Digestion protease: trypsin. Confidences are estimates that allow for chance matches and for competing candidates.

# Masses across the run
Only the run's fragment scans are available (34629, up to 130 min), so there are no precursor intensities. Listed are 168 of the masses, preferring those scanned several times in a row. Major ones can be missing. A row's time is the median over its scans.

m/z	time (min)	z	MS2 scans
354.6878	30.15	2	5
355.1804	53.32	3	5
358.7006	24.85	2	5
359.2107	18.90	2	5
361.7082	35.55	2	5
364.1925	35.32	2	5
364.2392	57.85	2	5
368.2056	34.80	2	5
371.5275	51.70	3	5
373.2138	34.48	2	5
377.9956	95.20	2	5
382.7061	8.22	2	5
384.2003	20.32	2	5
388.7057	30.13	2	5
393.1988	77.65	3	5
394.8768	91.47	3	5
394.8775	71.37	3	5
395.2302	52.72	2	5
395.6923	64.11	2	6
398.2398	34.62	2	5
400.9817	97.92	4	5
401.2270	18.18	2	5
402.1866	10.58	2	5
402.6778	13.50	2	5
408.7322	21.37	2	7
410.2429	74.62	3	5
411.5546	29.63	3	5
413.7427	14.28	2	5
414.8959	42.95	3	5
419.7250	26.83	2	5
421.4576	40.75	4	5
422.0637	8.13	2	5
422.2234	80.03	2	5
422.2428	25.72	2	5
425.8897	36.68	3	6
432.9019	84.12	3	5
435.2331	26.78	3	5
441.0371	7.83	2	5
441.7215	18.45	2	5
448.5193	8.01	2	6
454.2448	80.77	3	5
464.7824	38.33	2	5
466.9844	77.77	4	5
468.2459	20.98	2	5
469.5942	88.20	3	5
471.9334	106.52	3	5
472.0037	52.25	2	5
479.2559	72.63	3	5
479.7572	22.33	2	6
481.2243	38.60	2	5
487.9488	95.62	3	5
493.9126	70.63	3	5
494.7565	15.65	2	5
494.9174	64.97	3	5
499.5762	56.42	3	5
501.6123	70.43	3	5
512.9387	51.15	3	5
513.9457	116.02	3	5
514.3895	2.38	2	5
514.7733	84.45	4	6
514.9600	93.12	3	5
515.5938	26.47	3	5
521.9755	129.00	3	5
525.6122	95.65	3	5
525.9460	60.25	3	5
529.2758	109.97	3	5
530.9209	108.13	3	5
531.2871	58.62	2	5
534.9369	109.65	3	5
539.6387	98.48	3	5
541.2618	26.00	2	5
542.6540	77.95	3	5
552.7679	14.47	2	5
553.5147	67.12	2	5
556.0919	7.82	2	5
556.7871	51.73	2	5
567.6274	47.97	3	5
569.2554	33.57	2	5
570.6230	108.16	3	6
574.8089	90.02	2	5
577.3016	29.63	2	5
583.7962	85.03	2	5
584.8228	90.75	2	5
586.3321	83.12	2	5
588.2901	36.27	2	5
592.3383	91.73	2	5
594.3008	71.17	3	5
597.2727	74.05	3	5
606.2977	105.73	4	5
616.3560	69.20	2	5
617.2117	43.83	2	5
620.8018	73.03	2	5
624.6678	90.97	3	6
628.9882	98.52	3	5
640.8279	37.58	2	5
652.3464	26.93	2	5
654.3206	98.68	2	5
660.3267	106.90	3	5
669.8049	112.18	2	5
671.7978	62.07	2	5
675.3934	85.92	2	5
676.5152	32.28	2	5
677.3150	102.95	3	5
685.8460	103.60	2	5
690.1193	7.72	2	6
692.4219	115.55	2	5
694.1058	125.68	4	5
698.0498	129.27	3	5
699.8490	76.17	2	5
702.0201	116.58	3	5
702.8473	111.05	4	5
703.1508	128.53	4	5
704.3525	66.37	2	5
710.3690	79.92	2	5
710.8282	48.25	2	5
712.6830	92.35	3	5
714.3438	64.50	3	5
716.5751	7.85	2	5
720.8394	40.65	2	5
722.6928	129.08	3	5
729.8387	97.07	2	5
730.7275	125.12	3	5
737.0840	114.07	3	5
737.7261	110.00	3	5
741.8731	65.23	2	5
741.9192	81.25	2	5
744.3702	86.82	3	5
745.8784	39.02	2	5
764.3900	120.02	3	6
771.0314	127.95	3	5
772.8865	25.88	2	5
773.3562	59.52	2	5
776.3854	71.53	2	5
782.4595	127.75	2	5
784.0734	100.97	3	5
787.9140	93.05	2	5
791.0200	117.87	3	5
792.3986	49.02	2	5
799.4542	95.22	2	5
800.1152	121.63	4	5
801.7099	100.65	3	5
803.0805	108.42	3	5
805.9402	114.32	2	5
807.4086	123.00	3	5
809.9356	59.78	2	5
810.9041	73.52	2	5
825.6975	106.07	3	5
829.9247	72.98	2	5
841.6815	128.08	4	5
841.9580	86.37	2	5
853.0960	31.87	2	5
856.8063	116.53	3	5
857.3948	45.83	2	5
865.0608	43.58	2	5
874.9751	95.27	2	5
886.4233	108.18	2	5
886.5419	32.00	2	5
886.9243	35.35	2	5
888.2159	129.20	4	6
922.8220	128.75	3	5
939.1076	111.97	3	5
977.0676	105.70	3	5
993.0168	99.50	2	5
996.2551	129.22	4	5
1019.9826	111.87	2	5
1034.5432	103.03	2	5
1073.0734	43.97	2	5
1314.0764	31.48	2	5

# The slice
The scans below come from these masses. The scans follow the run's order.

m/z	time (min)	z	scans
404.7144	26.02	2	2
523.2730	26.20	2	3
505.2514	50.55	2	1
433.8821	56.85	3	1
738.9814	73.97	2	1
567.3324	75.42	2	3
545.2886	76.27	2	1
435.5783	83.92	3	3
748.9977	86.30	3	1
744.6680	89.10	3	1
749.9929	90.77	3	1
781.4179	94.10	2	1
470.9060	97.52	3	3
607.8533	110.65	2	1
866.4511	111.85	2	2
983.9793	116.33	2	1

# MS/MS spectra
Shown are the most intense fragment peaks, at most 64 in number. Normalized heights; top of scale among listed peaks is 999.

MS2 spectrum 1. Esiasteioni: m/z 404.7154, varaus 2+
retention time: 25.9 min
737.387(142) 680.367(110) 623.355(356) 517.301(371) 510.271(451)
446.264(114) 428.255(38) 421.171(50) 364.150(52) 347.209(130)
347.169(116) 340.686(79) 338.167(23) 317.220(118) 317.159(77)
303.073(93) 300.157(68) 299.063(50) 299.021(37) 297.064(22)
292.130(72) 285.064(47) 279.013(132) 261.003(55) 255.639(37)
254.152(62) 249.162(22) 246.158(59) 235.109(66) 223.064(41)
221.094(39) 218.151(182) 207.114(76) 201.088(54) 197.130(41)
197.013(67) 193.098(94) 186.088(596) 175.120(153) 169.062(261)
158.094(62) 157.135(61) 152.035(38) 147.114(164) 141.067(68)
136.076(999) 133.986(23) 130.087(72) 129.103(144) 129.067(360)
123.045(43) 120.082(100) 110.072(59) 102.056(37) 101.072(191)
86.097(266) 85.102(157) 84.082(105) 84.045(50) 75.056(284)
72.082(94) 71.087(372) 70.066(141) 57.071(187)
Top hit: AGYAEVAK (confidence 99%)
Labelled peaks: 72.082 = imm V, 84.045 = imm E-H2O, 84.082 = imm K-NH3, 101.072 = a2, 102.056 = imm E, 129.067 = b2, 129.103 = y1-H2O, 130.087 = y1-NH3, 136.076 = imm Y, 147.114 = y1, 218.151 = y2, 292.130 = b3, 300.157 = internal AEV, 317.220 = y3, 340.686 = y6 2+, 364.150 = internal YAE, 421.171 = internal GYAE, 428.255 = y4-H2O, 446.264 = y4, 517.301 = y5, 680.367 = y6, 737.387 = y7

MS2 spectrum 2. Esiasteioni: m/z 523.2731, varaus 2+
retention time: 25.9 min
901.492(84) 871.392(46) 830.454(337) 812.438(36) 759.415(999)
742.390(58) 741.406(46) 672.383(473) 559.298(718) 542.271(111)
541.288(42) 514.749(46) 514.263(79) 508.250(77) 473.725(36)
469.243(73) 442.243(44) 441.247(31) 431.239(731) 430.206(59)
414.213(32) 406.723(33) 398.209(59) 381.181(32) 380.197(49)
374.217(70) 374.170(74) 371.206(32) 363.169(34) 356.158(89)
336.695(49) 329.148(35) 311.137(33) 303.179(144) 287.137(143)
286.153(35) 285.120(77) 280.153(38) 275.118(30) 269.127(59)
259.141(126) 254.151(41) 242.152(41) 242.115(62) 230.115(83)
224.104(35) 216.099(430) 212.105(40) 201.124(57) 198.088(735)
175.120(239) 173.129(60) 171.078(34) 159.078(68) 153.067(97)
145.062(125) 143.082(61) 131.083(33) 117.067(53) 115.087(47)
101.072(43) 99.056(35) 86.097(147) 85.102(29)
Top hit: GSAASLQGAGAR (confidence 99%)
Labelled peaks: 86.097 = imm L/I, 101.072 = imm Q, 115.087 = internal AA-CO, 117.067 = a2, 131.083 = internal SA-CO, 143.082 = internal AA, 145.062 = b2, 159.078 = internal SA, 173.129 = internal SL-CO, 175.120 = y1, 198.088 = b3-H2O, 201.124 = internal SL, 212.105 = internal SAA-H2O, 216.099 = b3, 230.115 = internal SAA, 242.152 = internal LQ, 259.141 = a4, 269.127 = b4-H2O, 280.153 = y6 2+, 286.153 = y3-NH3, 287.137 = b4, 303.179 = y3, 336.695 = y7 2+, 356.158 = b5-H2O, 371.206 = y8-H2O 2+, 374.170 = b5, 374.217 = y4, 406.723 = y9-H2O 2+, 414.213 = y5-NH3, 431.239 = y5, 442.243 = y10-H2O 2+, 469.243 = b6-H2O, 542.271 = y6-NH3, 559.298 = y6, 672.383 = y7, 741.406 = y8-H2O, 742.390 = y8-NH3, 759.415 = y8, 812.438 = y9-H2O, 830.454 = y9, 901.492 = y10

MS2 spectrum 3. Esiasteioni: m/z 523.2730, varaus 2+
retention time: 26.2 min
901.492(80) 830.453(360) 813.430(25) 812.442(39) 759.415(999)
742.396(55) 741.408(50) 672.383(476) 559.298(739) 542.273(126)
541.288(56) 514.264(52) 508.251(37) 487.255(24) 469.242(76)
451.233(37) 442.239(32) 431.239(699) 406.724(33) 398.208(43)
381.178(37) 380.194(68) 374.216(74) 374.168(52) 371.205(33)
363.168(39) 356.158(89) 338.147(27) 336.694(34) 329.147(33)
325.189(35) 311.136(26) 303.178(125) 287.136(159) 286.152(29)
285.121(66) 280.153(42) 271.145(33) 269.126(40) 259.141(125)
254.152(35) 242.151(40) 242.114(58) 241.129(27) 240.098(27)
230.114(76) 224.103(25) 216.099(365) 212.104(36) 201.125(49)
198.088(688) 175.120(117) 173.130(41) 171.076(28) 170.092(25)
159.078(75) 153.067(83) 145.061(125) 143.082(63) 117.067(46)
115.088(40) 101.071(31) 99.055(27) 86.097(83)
Same precursor as scan 2 and at about the same time. Recurring here: that scan's y5, y6, y6 2+, y7, y7 2+, y8, y9 and y10.
Top hit: GSAASLQGAGAR (confidence 99%)
Labelled peaks: 86.097 = imm L/I, 101.071 = imm Q, 115.088 = internal AA-CO, 117.067 = a2, 143.082 = internal AA, 145.061 = b2, 159.078 = internal SA, 173.130 = internal SL-CO, 175.120 = y1, 198.088 = b3-H2O, 201.125 = internal SL, 212.104 = internal SAA-H2O, 216.099 = b3, 230.114 = internal SAA, 242.151 = internal LQ, 259.141 = a4, 269.126 = b4-H2O, 280.153 = y6 2+, 286.152 = y3-NH3, 287.136 = b4, 303.178 = y3, 336.694 = y7 2+, 356.158 = b5-H2O, 371.205 = y8-H2O 2+, 374.168 = b5, 374.216 = y4, 406.724 = y9-H2O 2+, 431.239 = y5, 442.239 = y10-H2O 2+, 469.242 = b6-H2O, 487.255 = b6, 542.273 = y6-NH3, 559.298 = y6, 672.383 = y7, 741.408 = y8-H2O, 759.415 = y8, 812.442 = y9-H2O, 813.430 = y9-NH3, 830.453 = y9, 901.492 = y10

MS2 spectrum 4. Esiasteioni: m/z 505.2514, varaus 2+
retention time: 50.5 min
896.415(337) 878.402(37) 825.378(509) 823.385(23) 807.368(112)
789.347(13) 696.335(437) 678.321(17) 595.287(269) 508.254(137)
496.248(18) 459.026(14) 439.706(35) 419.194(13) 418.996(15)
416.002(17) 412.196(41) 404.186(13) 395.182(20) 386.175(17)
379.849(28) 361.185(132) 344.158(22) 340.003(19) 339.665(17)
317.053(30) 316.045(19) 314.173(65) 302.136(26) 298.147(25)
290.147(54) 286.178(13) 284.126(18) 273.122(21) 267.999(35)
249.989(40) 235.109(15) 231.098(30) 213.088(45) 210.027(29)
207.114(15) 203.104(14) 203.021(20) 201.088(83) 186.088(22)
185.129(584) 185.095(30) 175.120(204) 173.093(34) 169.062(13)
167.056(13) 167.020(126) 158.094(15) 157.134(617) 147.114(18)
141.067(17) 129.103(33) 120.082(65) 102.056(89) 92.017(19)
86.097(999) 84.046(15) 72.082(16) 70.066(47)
Top hit: LAETSFADR (confidence 99%)
Labelled peaks: 84.046 = imm E-H2O, 86.097 = imm L/I, 102.056 = imm E, 120.082 = imm F, 157.134 = a2, 158.094 = y1-NH3, 173.093 = internal AE-CO, 175.120 = y1, 185.129 = b2, 201.088 = internal AE, 203.104 = internal ET-CO, 207.114 = internal SF-CO, 213.088 = internal ET-H2O, 231.098 = internal ET, 235.109 = internal SF, 273.122 = y2-NH3, 284.126 = internal AET-H2O, 286.178 = a3, 290.147 = y2, 298.147 = y5 2+, 302.136 = internal AET, 314.173 = b3, 339.665 = y6-H2O 2+, 344.158 = y3-NH3, 361.185 = y3, 404.186 = y7-H2O 2+, 439.706 = y8-H2O 2+, 496.248 = precursor-H2O 2+, 508.254 = y4, 595.287 = y5, 678.321 = y6-H2O, 696.335 = y6, 807.368 = y7-H2O, 825.378 = y7, 878.402 = y8-H2O, 896.415 = y8

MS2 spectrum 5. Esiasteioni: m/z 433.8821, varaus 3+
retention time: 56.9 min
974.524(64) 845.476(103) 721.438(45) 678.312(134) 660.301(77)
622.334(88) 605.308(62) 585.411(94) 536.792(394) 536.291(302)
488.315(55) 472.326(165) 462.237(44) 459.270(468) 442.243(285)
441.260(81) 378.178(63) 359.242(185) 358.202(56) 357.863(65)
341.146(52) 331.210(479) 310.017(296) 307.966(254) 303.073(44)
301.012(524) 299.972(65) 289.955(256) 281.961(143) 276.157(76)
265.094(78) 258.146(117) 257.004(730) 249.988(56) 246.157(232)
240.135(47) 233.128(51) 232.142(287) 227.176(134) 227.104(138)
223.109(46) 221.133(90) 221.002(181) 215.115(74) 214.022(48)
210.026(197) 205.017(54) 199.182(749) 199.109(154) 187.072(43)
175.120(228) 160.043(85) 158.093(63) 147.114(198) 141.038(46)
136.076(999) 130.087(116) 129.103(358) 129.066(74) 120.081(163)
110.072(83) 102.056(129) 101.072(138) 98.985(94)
Top hit: FKADESYQVGR (confidence 98%)
Labelled peaks: 101.072 = imm Q, 102.056 = imm E, 120.081 = imm F, 136.076 = imm Y, 158.093 = y1-NH3, 175.120 = y1, 215.115 = y2-NH3, 223.109 = b4-NH3 2+, 232.142 = y2, 331.210 = y3, 441.260 = y4-H2O, 442.243 = y4-NH3, 459.270 = y4, 462.237 = b4, 605.308 = y5-NH3, 622.334 = y5, 660.301 = b6-H2O, 678.312 = b6

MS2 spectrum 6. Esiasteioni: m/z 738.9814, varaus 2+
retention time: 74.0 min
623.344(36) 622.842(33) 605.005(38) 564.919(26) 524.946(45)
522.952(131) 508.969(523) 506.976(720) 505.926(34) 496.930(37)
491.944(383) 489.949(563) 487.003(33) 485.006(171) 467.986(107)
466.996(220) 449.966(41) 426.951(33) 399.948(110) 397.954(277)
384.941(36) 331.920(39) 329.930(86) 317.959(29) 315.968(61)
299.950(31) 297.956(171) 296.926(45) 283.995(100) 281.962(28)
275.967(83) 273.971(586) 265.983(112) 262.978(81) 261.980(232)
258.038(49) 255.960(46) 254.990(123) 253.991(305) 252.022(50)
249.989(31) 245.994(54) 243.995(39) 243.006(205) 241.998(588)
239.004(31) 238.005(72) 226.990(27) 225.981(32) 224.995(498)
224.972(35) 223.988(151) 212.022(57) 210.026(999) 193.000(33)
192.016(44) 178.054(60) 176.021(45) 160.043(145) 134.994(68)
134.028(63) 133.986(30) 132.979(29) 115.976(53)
Top hit: none found

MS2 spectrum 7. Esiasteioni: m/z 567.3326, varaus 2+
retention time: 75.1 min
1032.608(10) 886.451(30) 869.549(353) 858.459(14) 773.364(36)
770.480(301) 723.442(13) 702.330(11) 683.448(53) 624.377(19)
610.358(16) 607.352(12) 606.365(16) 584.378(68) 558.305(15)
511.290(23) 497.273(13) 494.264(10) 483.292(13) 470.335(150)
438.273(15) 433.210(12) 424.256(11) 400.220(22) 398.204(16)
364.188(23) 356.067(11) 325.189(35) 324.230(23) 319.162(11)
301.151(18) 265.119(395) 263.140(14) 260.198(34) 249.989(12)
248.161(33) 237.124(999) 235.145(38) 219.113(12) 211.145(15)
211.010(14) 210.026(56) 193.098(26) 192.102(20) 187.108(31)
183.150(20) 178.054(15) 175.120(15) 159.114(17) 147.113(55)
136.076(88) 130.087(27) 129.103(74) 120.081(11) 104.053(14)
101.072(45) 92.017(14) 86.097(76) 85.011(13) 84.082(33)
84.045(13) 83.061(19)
Top hit: TYVSVNPILK (confidence 99%)
Labelled peaks: 84.082 = imm K-NH3, 86.097 = imm L/I, 129.103 = y1-H2O, 130.087 = y1-NH3, 136.076 = imm Y, 147.113 = y1, 159.114 = internal VS-CO, 183.150 = internal PI-CO, 187.108 = internal VS, 211.145 = internal PI, 235.145 = internal YV-CO, 237.124 = a2, 260.198 = y2, 263.140 = internal YV, 265.119 = b2, 301.151 = internal SVN, 324.230 = internal PIL, 325.189 = internal NPI, 364.188 = b3, 398.204 = internal SVNP, 400.220 = internal VSVN, 424.256 = internal VNPI, 433.210 = b4-H2O, 438.273 = internal NPIL, 470.335 = y4, 584.378 = y5, 683.448 = y6, 770.480 = y7, 869.549 = y8, 1032.608 = y9

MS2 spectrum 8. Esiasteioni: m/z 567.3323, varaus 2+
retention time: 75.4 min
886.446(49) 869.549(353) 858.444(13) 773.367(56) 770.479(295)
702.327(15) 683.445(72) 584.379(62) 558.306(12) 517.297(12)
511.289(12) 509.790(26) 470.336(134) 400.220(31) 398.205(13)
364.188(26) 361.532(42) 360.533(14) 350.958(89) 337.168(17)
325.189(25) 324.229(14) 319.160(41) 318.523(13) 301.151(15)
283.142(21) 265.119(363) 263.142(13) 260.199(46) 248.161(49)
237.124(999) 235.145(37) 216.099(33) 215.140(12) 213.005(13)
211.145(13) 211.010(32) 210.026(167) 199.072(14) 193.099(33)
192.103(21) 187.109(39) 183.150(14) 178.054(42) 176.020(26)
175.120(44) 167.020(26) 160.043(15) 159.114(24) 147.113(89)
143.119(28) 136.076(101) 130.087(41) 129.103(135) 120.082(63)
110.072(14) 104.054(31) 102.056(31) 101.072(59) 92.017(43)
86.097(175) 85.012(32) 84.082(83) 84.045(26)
Same precursor as scan 7 and at about the same time. Shared peaks include scan 7's b3, y1, y2, y4, y5, y6, y7 and y8.
Top hit: TYVSVNPILK (confidence 99%)
Labelled peaks: 84.082 = imm K-NH3, 86.097 = imm L/I, 129.103 = y1-H2O, 130.087 = y1-NH3, 136.076 = imm Y, 147.113 = y1, 159.114 = internal VS-CO, 183.150 = internal PI-CO, 187.109 = internal VS, 211.145 = internal PI, 235.145 = internal YV-CO, 237.124 = a2, 260.199 = y2, 263.142 = internal YV, 265.119 = b2, 283.142 = internal SVN-H2O, 301.151 = internal SVN, 324.229 = internal PIL, 325.189 = internal NPI, 364.188 = b3, 398.205 = internal SVNP, 400.220 = internal VSVN, 470.336 = y4, 584.379 = y5, 683.445 = y6, 770.479 = y7, 869.549 = y8

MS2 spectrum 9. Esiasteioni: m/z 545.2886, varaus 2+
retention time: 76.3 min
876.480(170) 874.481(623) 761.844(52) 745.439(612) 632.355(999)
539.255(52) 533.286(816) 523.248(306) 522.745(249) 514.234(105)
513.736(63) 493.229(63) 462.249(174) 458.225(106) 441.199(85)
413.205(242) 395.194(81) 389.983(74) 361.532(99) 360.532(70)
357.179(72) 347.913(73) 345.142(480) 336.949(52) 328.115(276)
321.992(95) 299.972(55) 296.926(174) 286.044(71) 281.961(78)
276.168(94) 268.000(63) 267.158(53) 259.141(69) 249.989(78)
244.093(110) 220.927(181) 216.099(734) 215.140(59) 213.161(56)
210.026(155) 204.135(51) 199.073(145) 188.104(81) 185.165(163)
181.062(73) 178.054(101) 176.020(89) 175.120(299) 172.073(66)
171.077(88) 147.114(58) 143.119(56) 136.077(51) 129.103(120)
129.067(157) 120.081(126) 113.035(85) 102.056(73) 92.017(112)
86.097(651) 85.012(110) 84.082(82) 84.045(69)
Top hit: TNELVAWTR (confidence 99%)
Labelled peaks: 84.045 = imm E-H2O, 86.097 = imm L/I, 102.056 = imm E, 175.120 = y1, 185.165 = internal LV-CO, 188.104 = a2, 199.073 = b2-NH3, 213.161 = internal LV, 216.099 = b2, 244.093 = internal NE, 259.141 = y2-NH3, 276.168 = y2, 328.115 = b3-NH3, 345.142 = b3, 357.179 = internal NEL, 441.199 = b4-NH3, 458.225 = b4, 462.249 = y3, 533.286 = y4, 632.355 = y5, 745.439 = y6, 874.481 = y7

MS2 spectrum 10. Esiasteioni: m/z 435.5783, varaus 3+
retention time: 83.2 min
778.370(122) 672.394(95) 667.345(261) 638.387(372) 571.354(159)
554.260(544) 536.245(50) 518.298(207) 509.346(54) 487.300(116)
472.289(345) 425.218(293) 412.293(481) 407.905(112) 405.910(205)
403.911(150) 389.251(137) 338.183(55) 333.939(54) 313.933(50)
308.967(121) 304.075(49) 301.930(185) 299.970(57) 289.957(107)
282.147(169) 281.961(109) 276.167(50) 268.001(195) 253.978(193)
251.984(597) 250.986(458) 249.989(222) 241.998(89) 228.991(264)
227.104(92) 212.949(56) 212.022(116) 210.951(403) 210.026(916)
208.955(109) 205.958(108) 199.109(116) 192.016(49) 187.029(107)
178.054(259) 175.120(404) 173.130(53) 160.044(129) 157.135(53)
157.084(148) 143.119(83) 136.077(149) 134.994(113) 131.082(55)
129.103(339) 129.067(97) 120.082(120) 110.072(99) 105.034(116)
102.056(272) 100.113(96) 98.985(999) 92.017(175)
Top hit: KAVLPEIESYR (confidence 99%)
Labelled peaks: 102.056 = imm E, 136.077 = imm Y, 175.120 = y1, 338.183 = y2, 412.293 = b4, 425.218 = y3, 509.346 = b5, 536.245 = y4-H2O, 554.260 = y4, 638.387 = b6, 667.345 = y5, 778.370 = y6-H2O

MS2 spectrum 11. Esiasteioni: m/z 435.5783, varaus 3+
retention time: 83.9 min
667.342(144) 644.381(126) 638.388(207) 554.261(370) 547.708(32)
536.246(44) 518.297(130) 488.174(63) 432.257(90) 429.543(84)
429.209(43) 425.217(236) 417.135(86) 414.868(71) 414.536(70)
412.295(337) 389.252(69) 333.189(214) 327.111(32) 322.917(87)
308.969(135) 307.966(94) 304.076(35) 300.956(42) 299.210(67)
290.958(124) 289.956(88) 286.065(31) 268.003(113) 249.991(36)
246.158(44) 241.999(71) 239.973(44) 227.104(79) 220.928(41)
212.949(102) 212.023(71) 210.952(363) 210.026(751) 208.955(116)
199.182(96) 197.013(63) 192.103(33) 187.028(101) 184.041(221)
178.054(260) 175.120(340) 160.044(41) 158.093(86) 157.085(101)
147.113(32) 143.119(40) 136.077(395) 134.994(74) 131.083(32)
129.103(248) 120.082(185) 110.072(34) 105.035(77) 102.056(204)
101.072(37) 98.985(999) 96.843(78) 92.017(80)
The same precursor as scan 10. The peaks in common include that scan's b4, b6, y1, y3, y4 and y5.
Top hit: KAVLPEIESYR (confidence 99%)
Labelled peaks: 102.056 = imm E, 136.077 = imm Y, 158.093 = y1-NH3, 175.120 = y1, 299.210 = b3, 412.295 = b4, 425.217 = y3, 536.246 = y4-H2O, 554.261 = y4, 638.388 = b6, 667.342 = y5

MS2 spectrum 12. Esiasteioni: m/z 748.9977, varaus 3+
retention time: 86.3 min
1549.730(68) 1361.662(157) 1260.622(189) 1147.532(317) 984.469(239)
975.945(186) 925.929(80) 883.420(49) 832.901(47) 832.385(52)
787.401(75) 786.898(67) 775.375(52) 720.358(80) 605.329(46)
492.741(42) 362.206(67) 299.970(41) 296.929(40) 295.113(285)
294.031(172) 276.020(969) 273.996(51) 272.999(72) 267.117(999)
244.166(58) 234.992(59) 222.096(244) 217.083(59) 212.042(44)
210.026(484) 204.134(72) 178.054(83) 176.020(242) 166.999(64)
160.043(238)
Top hit: MYTDANGMTLYTYDKDSAGK (confidence 99%)
Labelled peaks: 204.134 = y2, 217.083 = internal TD, 267.117 = a2, 295.113 = b2, 362.206 = y4, 492.741 = y9 2+, 605.329 = y6, 720.358 = y7, 775.375 = y14 2+, 832.385 = y15 2+, 883.420 = y8, 975.945 = y18 2+, 984.469 = y9, 1147.532 = y10, 1260.622 = y11, 1361.662 = y12, 1549.730 = y14

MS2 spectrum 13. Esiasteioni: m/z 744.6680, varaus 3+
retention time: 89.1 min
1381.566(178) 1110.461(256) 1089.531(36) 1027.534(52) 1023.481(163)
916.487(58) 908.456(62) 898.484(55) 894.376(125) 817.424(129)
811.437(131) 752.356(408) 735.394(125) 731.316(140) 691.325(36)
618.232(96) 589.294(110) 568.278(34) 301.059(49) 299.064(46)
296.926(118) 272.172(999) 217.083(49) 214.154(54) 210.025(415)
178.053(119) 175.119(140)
Top hit: ADRC(cam)DIYTDVDGVYTTDPR (confidence 99%)
Labelled peaks: 175.119 = y1, 217.083 = internal TD, 272.172 = y2, 589.294 = y5, 618.232 = b5, 731.316 = b6, 752.356 = y6, 894.376 = b7, 908.456 = y8, 1023.481 = y9, 1110.461 = b9, 1381.566 = b12

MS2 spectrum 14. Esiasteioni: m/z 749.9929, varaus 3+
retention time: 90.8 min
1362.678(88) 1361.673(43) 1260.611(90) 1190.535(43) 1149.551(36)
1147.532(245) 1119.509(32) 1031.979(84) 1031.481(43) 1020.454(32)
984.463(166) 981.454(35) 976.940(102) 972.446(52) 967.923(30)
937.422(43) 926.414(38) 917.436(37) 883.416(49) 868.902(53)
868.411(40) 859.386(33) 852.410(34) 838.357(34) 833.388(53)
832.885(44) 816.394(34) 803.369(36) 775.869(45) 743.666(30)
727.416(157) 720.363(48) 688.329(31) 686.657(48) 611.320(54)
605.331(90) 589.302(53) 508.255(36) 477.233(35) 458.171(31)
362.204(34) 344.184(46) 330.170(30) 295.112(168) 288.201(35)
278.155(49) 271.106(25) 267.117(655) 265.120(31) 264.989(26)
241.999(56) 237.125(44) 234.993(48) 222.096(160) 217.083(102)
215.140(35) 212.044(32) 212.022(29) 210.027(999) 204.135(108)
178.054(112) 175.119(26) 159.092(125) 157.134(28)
Top hit: MYTDAN(deam)GMTLYTYDKDSAGK at M+2 (confidence 90%)
Labelled peaks: 204.135 = y2, 267.117 = a2, 295.112 = b2, 362.204 = y4, 477.233 = y5, 605.331 = y6, 720.363 = y7, 743.666 = precursor-NH3 3+, 832.885 = y15 2+, 833.388 = y15 2+ isotope, 859.386 = y16-H2O 2+, 868.411 = y16 2+, 883.416 = y8, 967.923 = y18-NH3 2+, 984.463 = y9, 1147.532 = y10, 1260.611 = y11, 1361.673 = y12, 1362.678 = y12 isotope

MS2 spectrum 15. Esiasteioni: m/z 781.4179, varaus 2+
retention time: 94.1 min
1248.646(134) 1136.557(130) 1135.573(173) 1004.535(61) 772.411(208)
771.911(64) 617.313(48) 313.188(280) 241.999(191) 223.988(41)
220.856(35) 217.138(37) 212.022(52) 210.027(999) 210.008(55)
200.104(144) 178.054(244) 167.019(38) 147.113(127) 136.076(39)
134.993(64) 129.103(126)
Top hit: QALIMAVDRDGLMK at M+1 (confidence 90%)
Labelled peaks: 129.103 = y1-H2O, 147.113 = y1, 200.104 = b2, 313.188 = b3, 771.911 = precursor-H2O 2+, 772.411 = precursor-NH3 2+, 1004.535 = y9, 1135.573 = y10, 1248.646 = y11

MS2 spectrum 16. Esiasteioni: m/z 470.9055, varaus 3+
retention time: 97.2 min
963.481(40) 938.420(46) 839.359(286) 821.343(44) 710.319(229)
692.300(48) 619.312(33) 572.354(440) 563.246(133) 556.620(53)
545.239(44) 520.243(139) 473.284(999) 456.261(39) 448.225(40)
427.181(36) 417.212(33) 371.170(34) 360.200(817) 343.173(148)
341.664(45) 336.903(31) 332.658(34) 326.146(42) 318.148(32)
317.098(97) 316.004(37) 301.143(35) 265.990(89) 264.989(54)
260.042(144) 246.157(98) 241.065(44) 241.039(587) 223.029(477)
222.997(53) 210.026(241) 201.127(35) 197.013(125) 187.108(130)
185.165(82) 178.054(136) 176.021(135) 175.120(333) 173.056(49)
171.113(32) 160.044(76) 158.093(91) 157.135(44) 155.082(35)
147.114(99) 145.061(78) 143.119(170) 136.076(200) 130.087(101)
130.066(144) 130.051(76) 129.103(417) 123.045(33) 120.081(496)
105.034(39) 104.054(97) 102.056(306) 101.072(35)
Top hit: DGFKDFEVLNAR (confidence 99%)
Labelled peaks: 102.056 = imm E, 120.081 = imm F, 145.061 = a2, 158.093 = y1-NH3, 173.056 = b2, 175.120 = y1, 246.157 = y2, 343.173 = y3-NH3, 360.200 = y3, 448.225 = b4, 456.261 = y4-NH3, 473.284 = y4, 520.243 = internal KDFE, 545.239 = b5-H2O, 563.246 = b5, 572.354 = y5, 692.300 = b6-H2O, 710.319 = b6, 821.343 = b7-H2O, 839.359 = b7, 938.420 = b8

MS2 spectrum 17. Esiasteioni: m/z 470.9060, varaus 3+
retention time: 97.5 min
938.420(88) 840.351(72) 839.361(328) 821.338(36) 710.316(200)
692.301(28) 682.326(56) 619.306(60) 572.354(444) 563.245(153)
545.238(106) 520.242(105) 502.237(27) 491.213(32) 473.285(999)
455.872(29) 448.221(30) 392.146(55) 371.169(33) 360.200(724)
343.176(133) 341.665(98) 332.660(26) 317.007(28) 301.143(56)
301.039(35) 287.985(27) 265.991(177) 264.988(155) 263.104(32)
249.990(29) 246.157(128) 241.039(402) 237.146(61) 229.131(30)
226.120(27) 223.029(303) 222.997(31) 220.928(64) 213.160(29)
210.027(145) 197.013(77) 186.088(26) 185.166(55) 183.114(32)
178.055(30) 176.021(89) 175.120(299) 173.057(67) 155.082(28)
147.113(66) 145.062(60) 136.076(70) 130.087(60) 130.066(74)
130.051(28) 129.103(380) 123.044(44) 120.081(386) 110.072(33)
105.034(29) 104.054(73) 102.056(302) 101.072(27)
Same precursor as scan 16 and at about the same time. Recurring here: that scan's b5, b6, b7, y1, y2, y3, y4 and y5.
Top hit: DGFKDFEVLNAR (confidence 99%)
Labelled peaks: 102.056 = imm E, 120.081 = imm F, 145.062 = a2, 173.057 = b2, 175.120 = y1, 185.166 = internal VL-CO, 186.088 = internal NA, 213.160 = internal VL, 229.131 = y2-NH3, 237.146 = y4 2+, 246.157 = y2, 263.104 = internal DF, 343.176 = y3-NH3, 360.200 = y3, 392.146 = internal DFE, 448.221 = b4, 473.285 = y4, 491.213 = internal DFEV, 520.242 = internal KDFE, 545.238 = b5-H2O, 563.245 = b5, 572.354 = y5, 682.326 = a6, 692.301 = b6-H2O, 710.316 = b6, 839.361 = b7

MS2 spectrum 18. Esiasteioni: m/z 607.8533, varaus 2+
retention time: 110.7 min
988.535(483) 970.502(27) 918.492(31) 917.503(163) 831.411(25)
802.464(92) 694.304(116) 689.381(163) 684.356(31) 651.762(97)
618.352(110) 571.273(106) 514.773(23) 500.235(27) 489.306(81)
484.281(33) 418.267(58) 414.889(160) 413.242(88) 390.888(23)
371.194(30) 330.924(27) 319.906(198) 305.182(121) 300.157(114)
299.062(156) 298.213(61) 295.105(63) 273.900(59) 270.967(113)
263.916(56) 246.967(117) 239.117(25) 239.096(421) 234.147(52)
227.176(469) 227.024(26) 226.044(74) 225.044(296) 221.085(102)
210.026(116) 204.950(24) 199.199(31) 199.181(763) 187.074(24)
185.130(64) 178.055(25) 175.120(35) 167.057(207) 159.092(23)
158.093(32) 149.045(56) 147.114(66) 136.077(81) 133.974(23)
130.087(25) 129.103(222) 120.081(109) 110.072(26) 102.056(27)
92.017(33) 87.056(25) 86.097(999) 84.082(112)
Top hit: LLADLAEAIASK (confidence 99%)
Labelled peaks: 84.082 = imm K-NH3, 86.097 = imm L/I, 102.056 = imm E, 129.103 = y1-H2O, 130.087 = y1-NH3, 147.114 = y1, 185.130 = internal LA, 187.074 = internal AD, 199.181 = a2, 227.176 = b2, 234.147 = y2, 298.213 = b3, 300.157 = internal LAD, 305.182 = y3, 371.194 = internal ADLA, 413.242 = b4, 418.267 = y4, 489.306 = y5, 618.352 = y6, 689.381 = y7, 802.464 = y8, 917.503 = y9, 988.535 = y10

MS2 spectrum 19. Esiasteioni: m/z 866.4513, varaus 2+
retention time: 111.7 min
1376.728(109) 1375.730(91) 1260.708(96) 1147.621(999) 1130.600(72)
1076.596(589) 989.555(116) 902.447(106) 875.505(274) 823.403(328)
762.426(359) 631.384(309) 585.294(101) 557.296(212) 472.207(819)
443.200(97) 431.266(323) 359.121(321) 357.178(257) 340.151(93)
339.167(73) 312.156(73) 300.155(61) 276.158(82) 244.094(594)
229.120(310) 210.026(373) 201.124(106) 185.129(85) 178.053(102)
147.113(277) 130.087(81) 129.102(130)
Top hit: LDQDIASNLMSINAVK (confidence 99%)
Labelled peaks: 129.102 = y1-H2O, 130.087 = y1-NH3, 147.113 = y1, 185.129 = internal IA, 201.124 = a2, 229.120 = b2, 244.094 = internal DQ, 300.155 = internal DIA, 339.167 = b3-H2O, 340.151 = b3-NH3, 357.178 = b3, 359.121 = internal DQD, 431.266 = y4, 472.207 = b4, 557.296 = a5, 585.294 = b5, 631.384 = y6, 762.426 = y7, 875.505 = y8, 989.555 = y9, 1076.596 = y10, 1130.600 = y11-NH3, 1147.621 = y11, 1260.708 = y12, 1375.730 = y13, 1376.728 = y13 isotope

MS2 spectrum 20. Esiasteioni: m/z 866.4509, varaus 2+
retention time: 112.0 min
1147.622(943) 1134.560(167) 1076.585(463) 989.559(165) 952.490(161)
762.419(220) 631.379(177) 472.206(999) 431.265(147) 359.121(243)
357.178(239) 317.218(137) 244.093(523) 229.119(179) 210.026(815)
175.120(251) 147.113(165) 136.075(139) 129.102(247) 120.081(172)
The same precursor as scan 19 and at about the same time. Shared peaks include scan 19's b4, y1, y4, y6, y7, y9, y10 and y11.
Top hit: LDQDIASNLMSINAVK (confidence 99%)
Labelled peaks: 129.102 = y1-H2O, 147.113 = y1, 229.119 = b2, 244.093 = internal DQ, 317.218 = y3, 357.178 = b3, 359.121 = internal DQD, 431.265 = y4, 472.206 = b4, 631.379 = y6, 762.419 = y7, 952.490 = b9-H2O, 989.559 = y9, 1076.585 = y10, 1147.622 = y11

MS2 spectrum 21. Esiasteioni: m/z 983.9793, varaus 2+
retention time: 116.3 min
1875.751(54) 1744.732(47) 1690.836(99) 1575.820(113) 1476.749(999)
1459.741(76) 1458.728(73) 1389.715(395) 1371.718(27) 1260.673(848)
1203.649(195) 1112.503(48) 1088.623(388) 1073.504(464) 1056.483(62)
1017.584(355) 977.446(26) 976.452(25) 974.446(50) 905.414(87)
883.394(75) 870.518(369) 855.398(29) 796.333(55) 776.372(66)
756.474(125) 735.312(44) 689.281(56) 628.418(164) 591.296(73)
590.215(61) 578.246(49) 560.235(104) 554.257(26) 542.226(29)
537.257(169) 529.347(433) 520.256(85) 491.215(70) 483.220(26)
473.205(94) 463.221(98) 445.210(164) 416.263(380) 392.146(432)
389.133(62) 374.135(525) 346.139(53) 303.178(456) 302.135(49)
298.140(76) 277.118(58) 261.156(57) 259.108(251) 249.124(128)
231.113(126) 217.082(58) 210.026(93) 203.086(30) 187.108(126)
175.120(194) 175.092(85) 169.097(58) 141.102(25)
Top hit: EFDVSEGDAFNQVLIQR (confidence 99%)
Labelled peaks: 169.097 = internal VS-H2O, 175.120 = y1, 187.108 = internal VS, 217.082 = internal SE, 249.124 = a2, 259.108 = b2-H2O, 277.118 = b2, 302.135 = internal DVS, 303.178 = y2, 374.135 = b3-H2O, 389.133 = internal SEGD, 392.146 = b3, 416.263 = y3, 463.221 = a4, 473.205 = b4-H2O, 491.215 = b4, 529.347 = y4, 560.235 = b5-H2O, 578.246 = b5, 628.418 = y5, 689.281 = b6-H2O, 756.474 = y6, 870.518 = y7, 1017.584 = y8, 1088.623 = y9, 1203.649 = y10, 1260.673 = y11, 1389.715 = y12, 1458.728 = y13-H2O, 1459.741 = y13-H2O isotope, 1476.749 = y13, 1575.820 = y14, 1690.836 = y15
Probable second peptide in the scan: AMGC(cam)NVLHPMGWDAFGMPAENAAMQNK, charge 3, m/z 983.43; its peaks: 203.086 = b2, 261.156 = y2, 520.256 = y4, 591.296 = y5, 776.372 = y7, 883.394 = b8, 905.414 = y8, 976.452 = y9, 1073.504 = y10

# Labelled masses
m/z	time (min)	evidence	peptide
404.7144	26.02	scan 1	AGYAEVAK
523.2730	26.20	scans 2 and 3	GSAASLQGAGAR
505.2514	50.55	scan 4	LAETSFADR
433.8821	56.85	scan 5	FKADESYQVGR
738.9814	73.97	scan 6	no label
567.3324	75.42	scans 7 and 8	TYVSVNPILK
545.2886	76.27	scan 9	TNELVAWTR
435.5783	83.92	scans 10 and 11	KAVLPEIESYR
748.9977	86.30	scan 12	MYTDANGMTLYTYDKDSAGK
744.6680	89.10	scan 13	ADRC(cam)DIYTDVDGVYTTDPR
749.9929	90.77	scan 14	MYTDAN(deam)GMTLYTYDKDSAGK at M+2
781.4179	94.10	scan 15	QALIMAVDRDGLMK at M+1
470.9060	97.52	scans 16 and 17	DGFKDFEVLNAR
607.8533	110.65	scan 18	LLADLAEAIASK
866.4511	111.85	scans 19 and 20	LDQDIASNLMSINAVK
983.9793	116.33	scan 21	EFDVSEGDAFNQVLIQR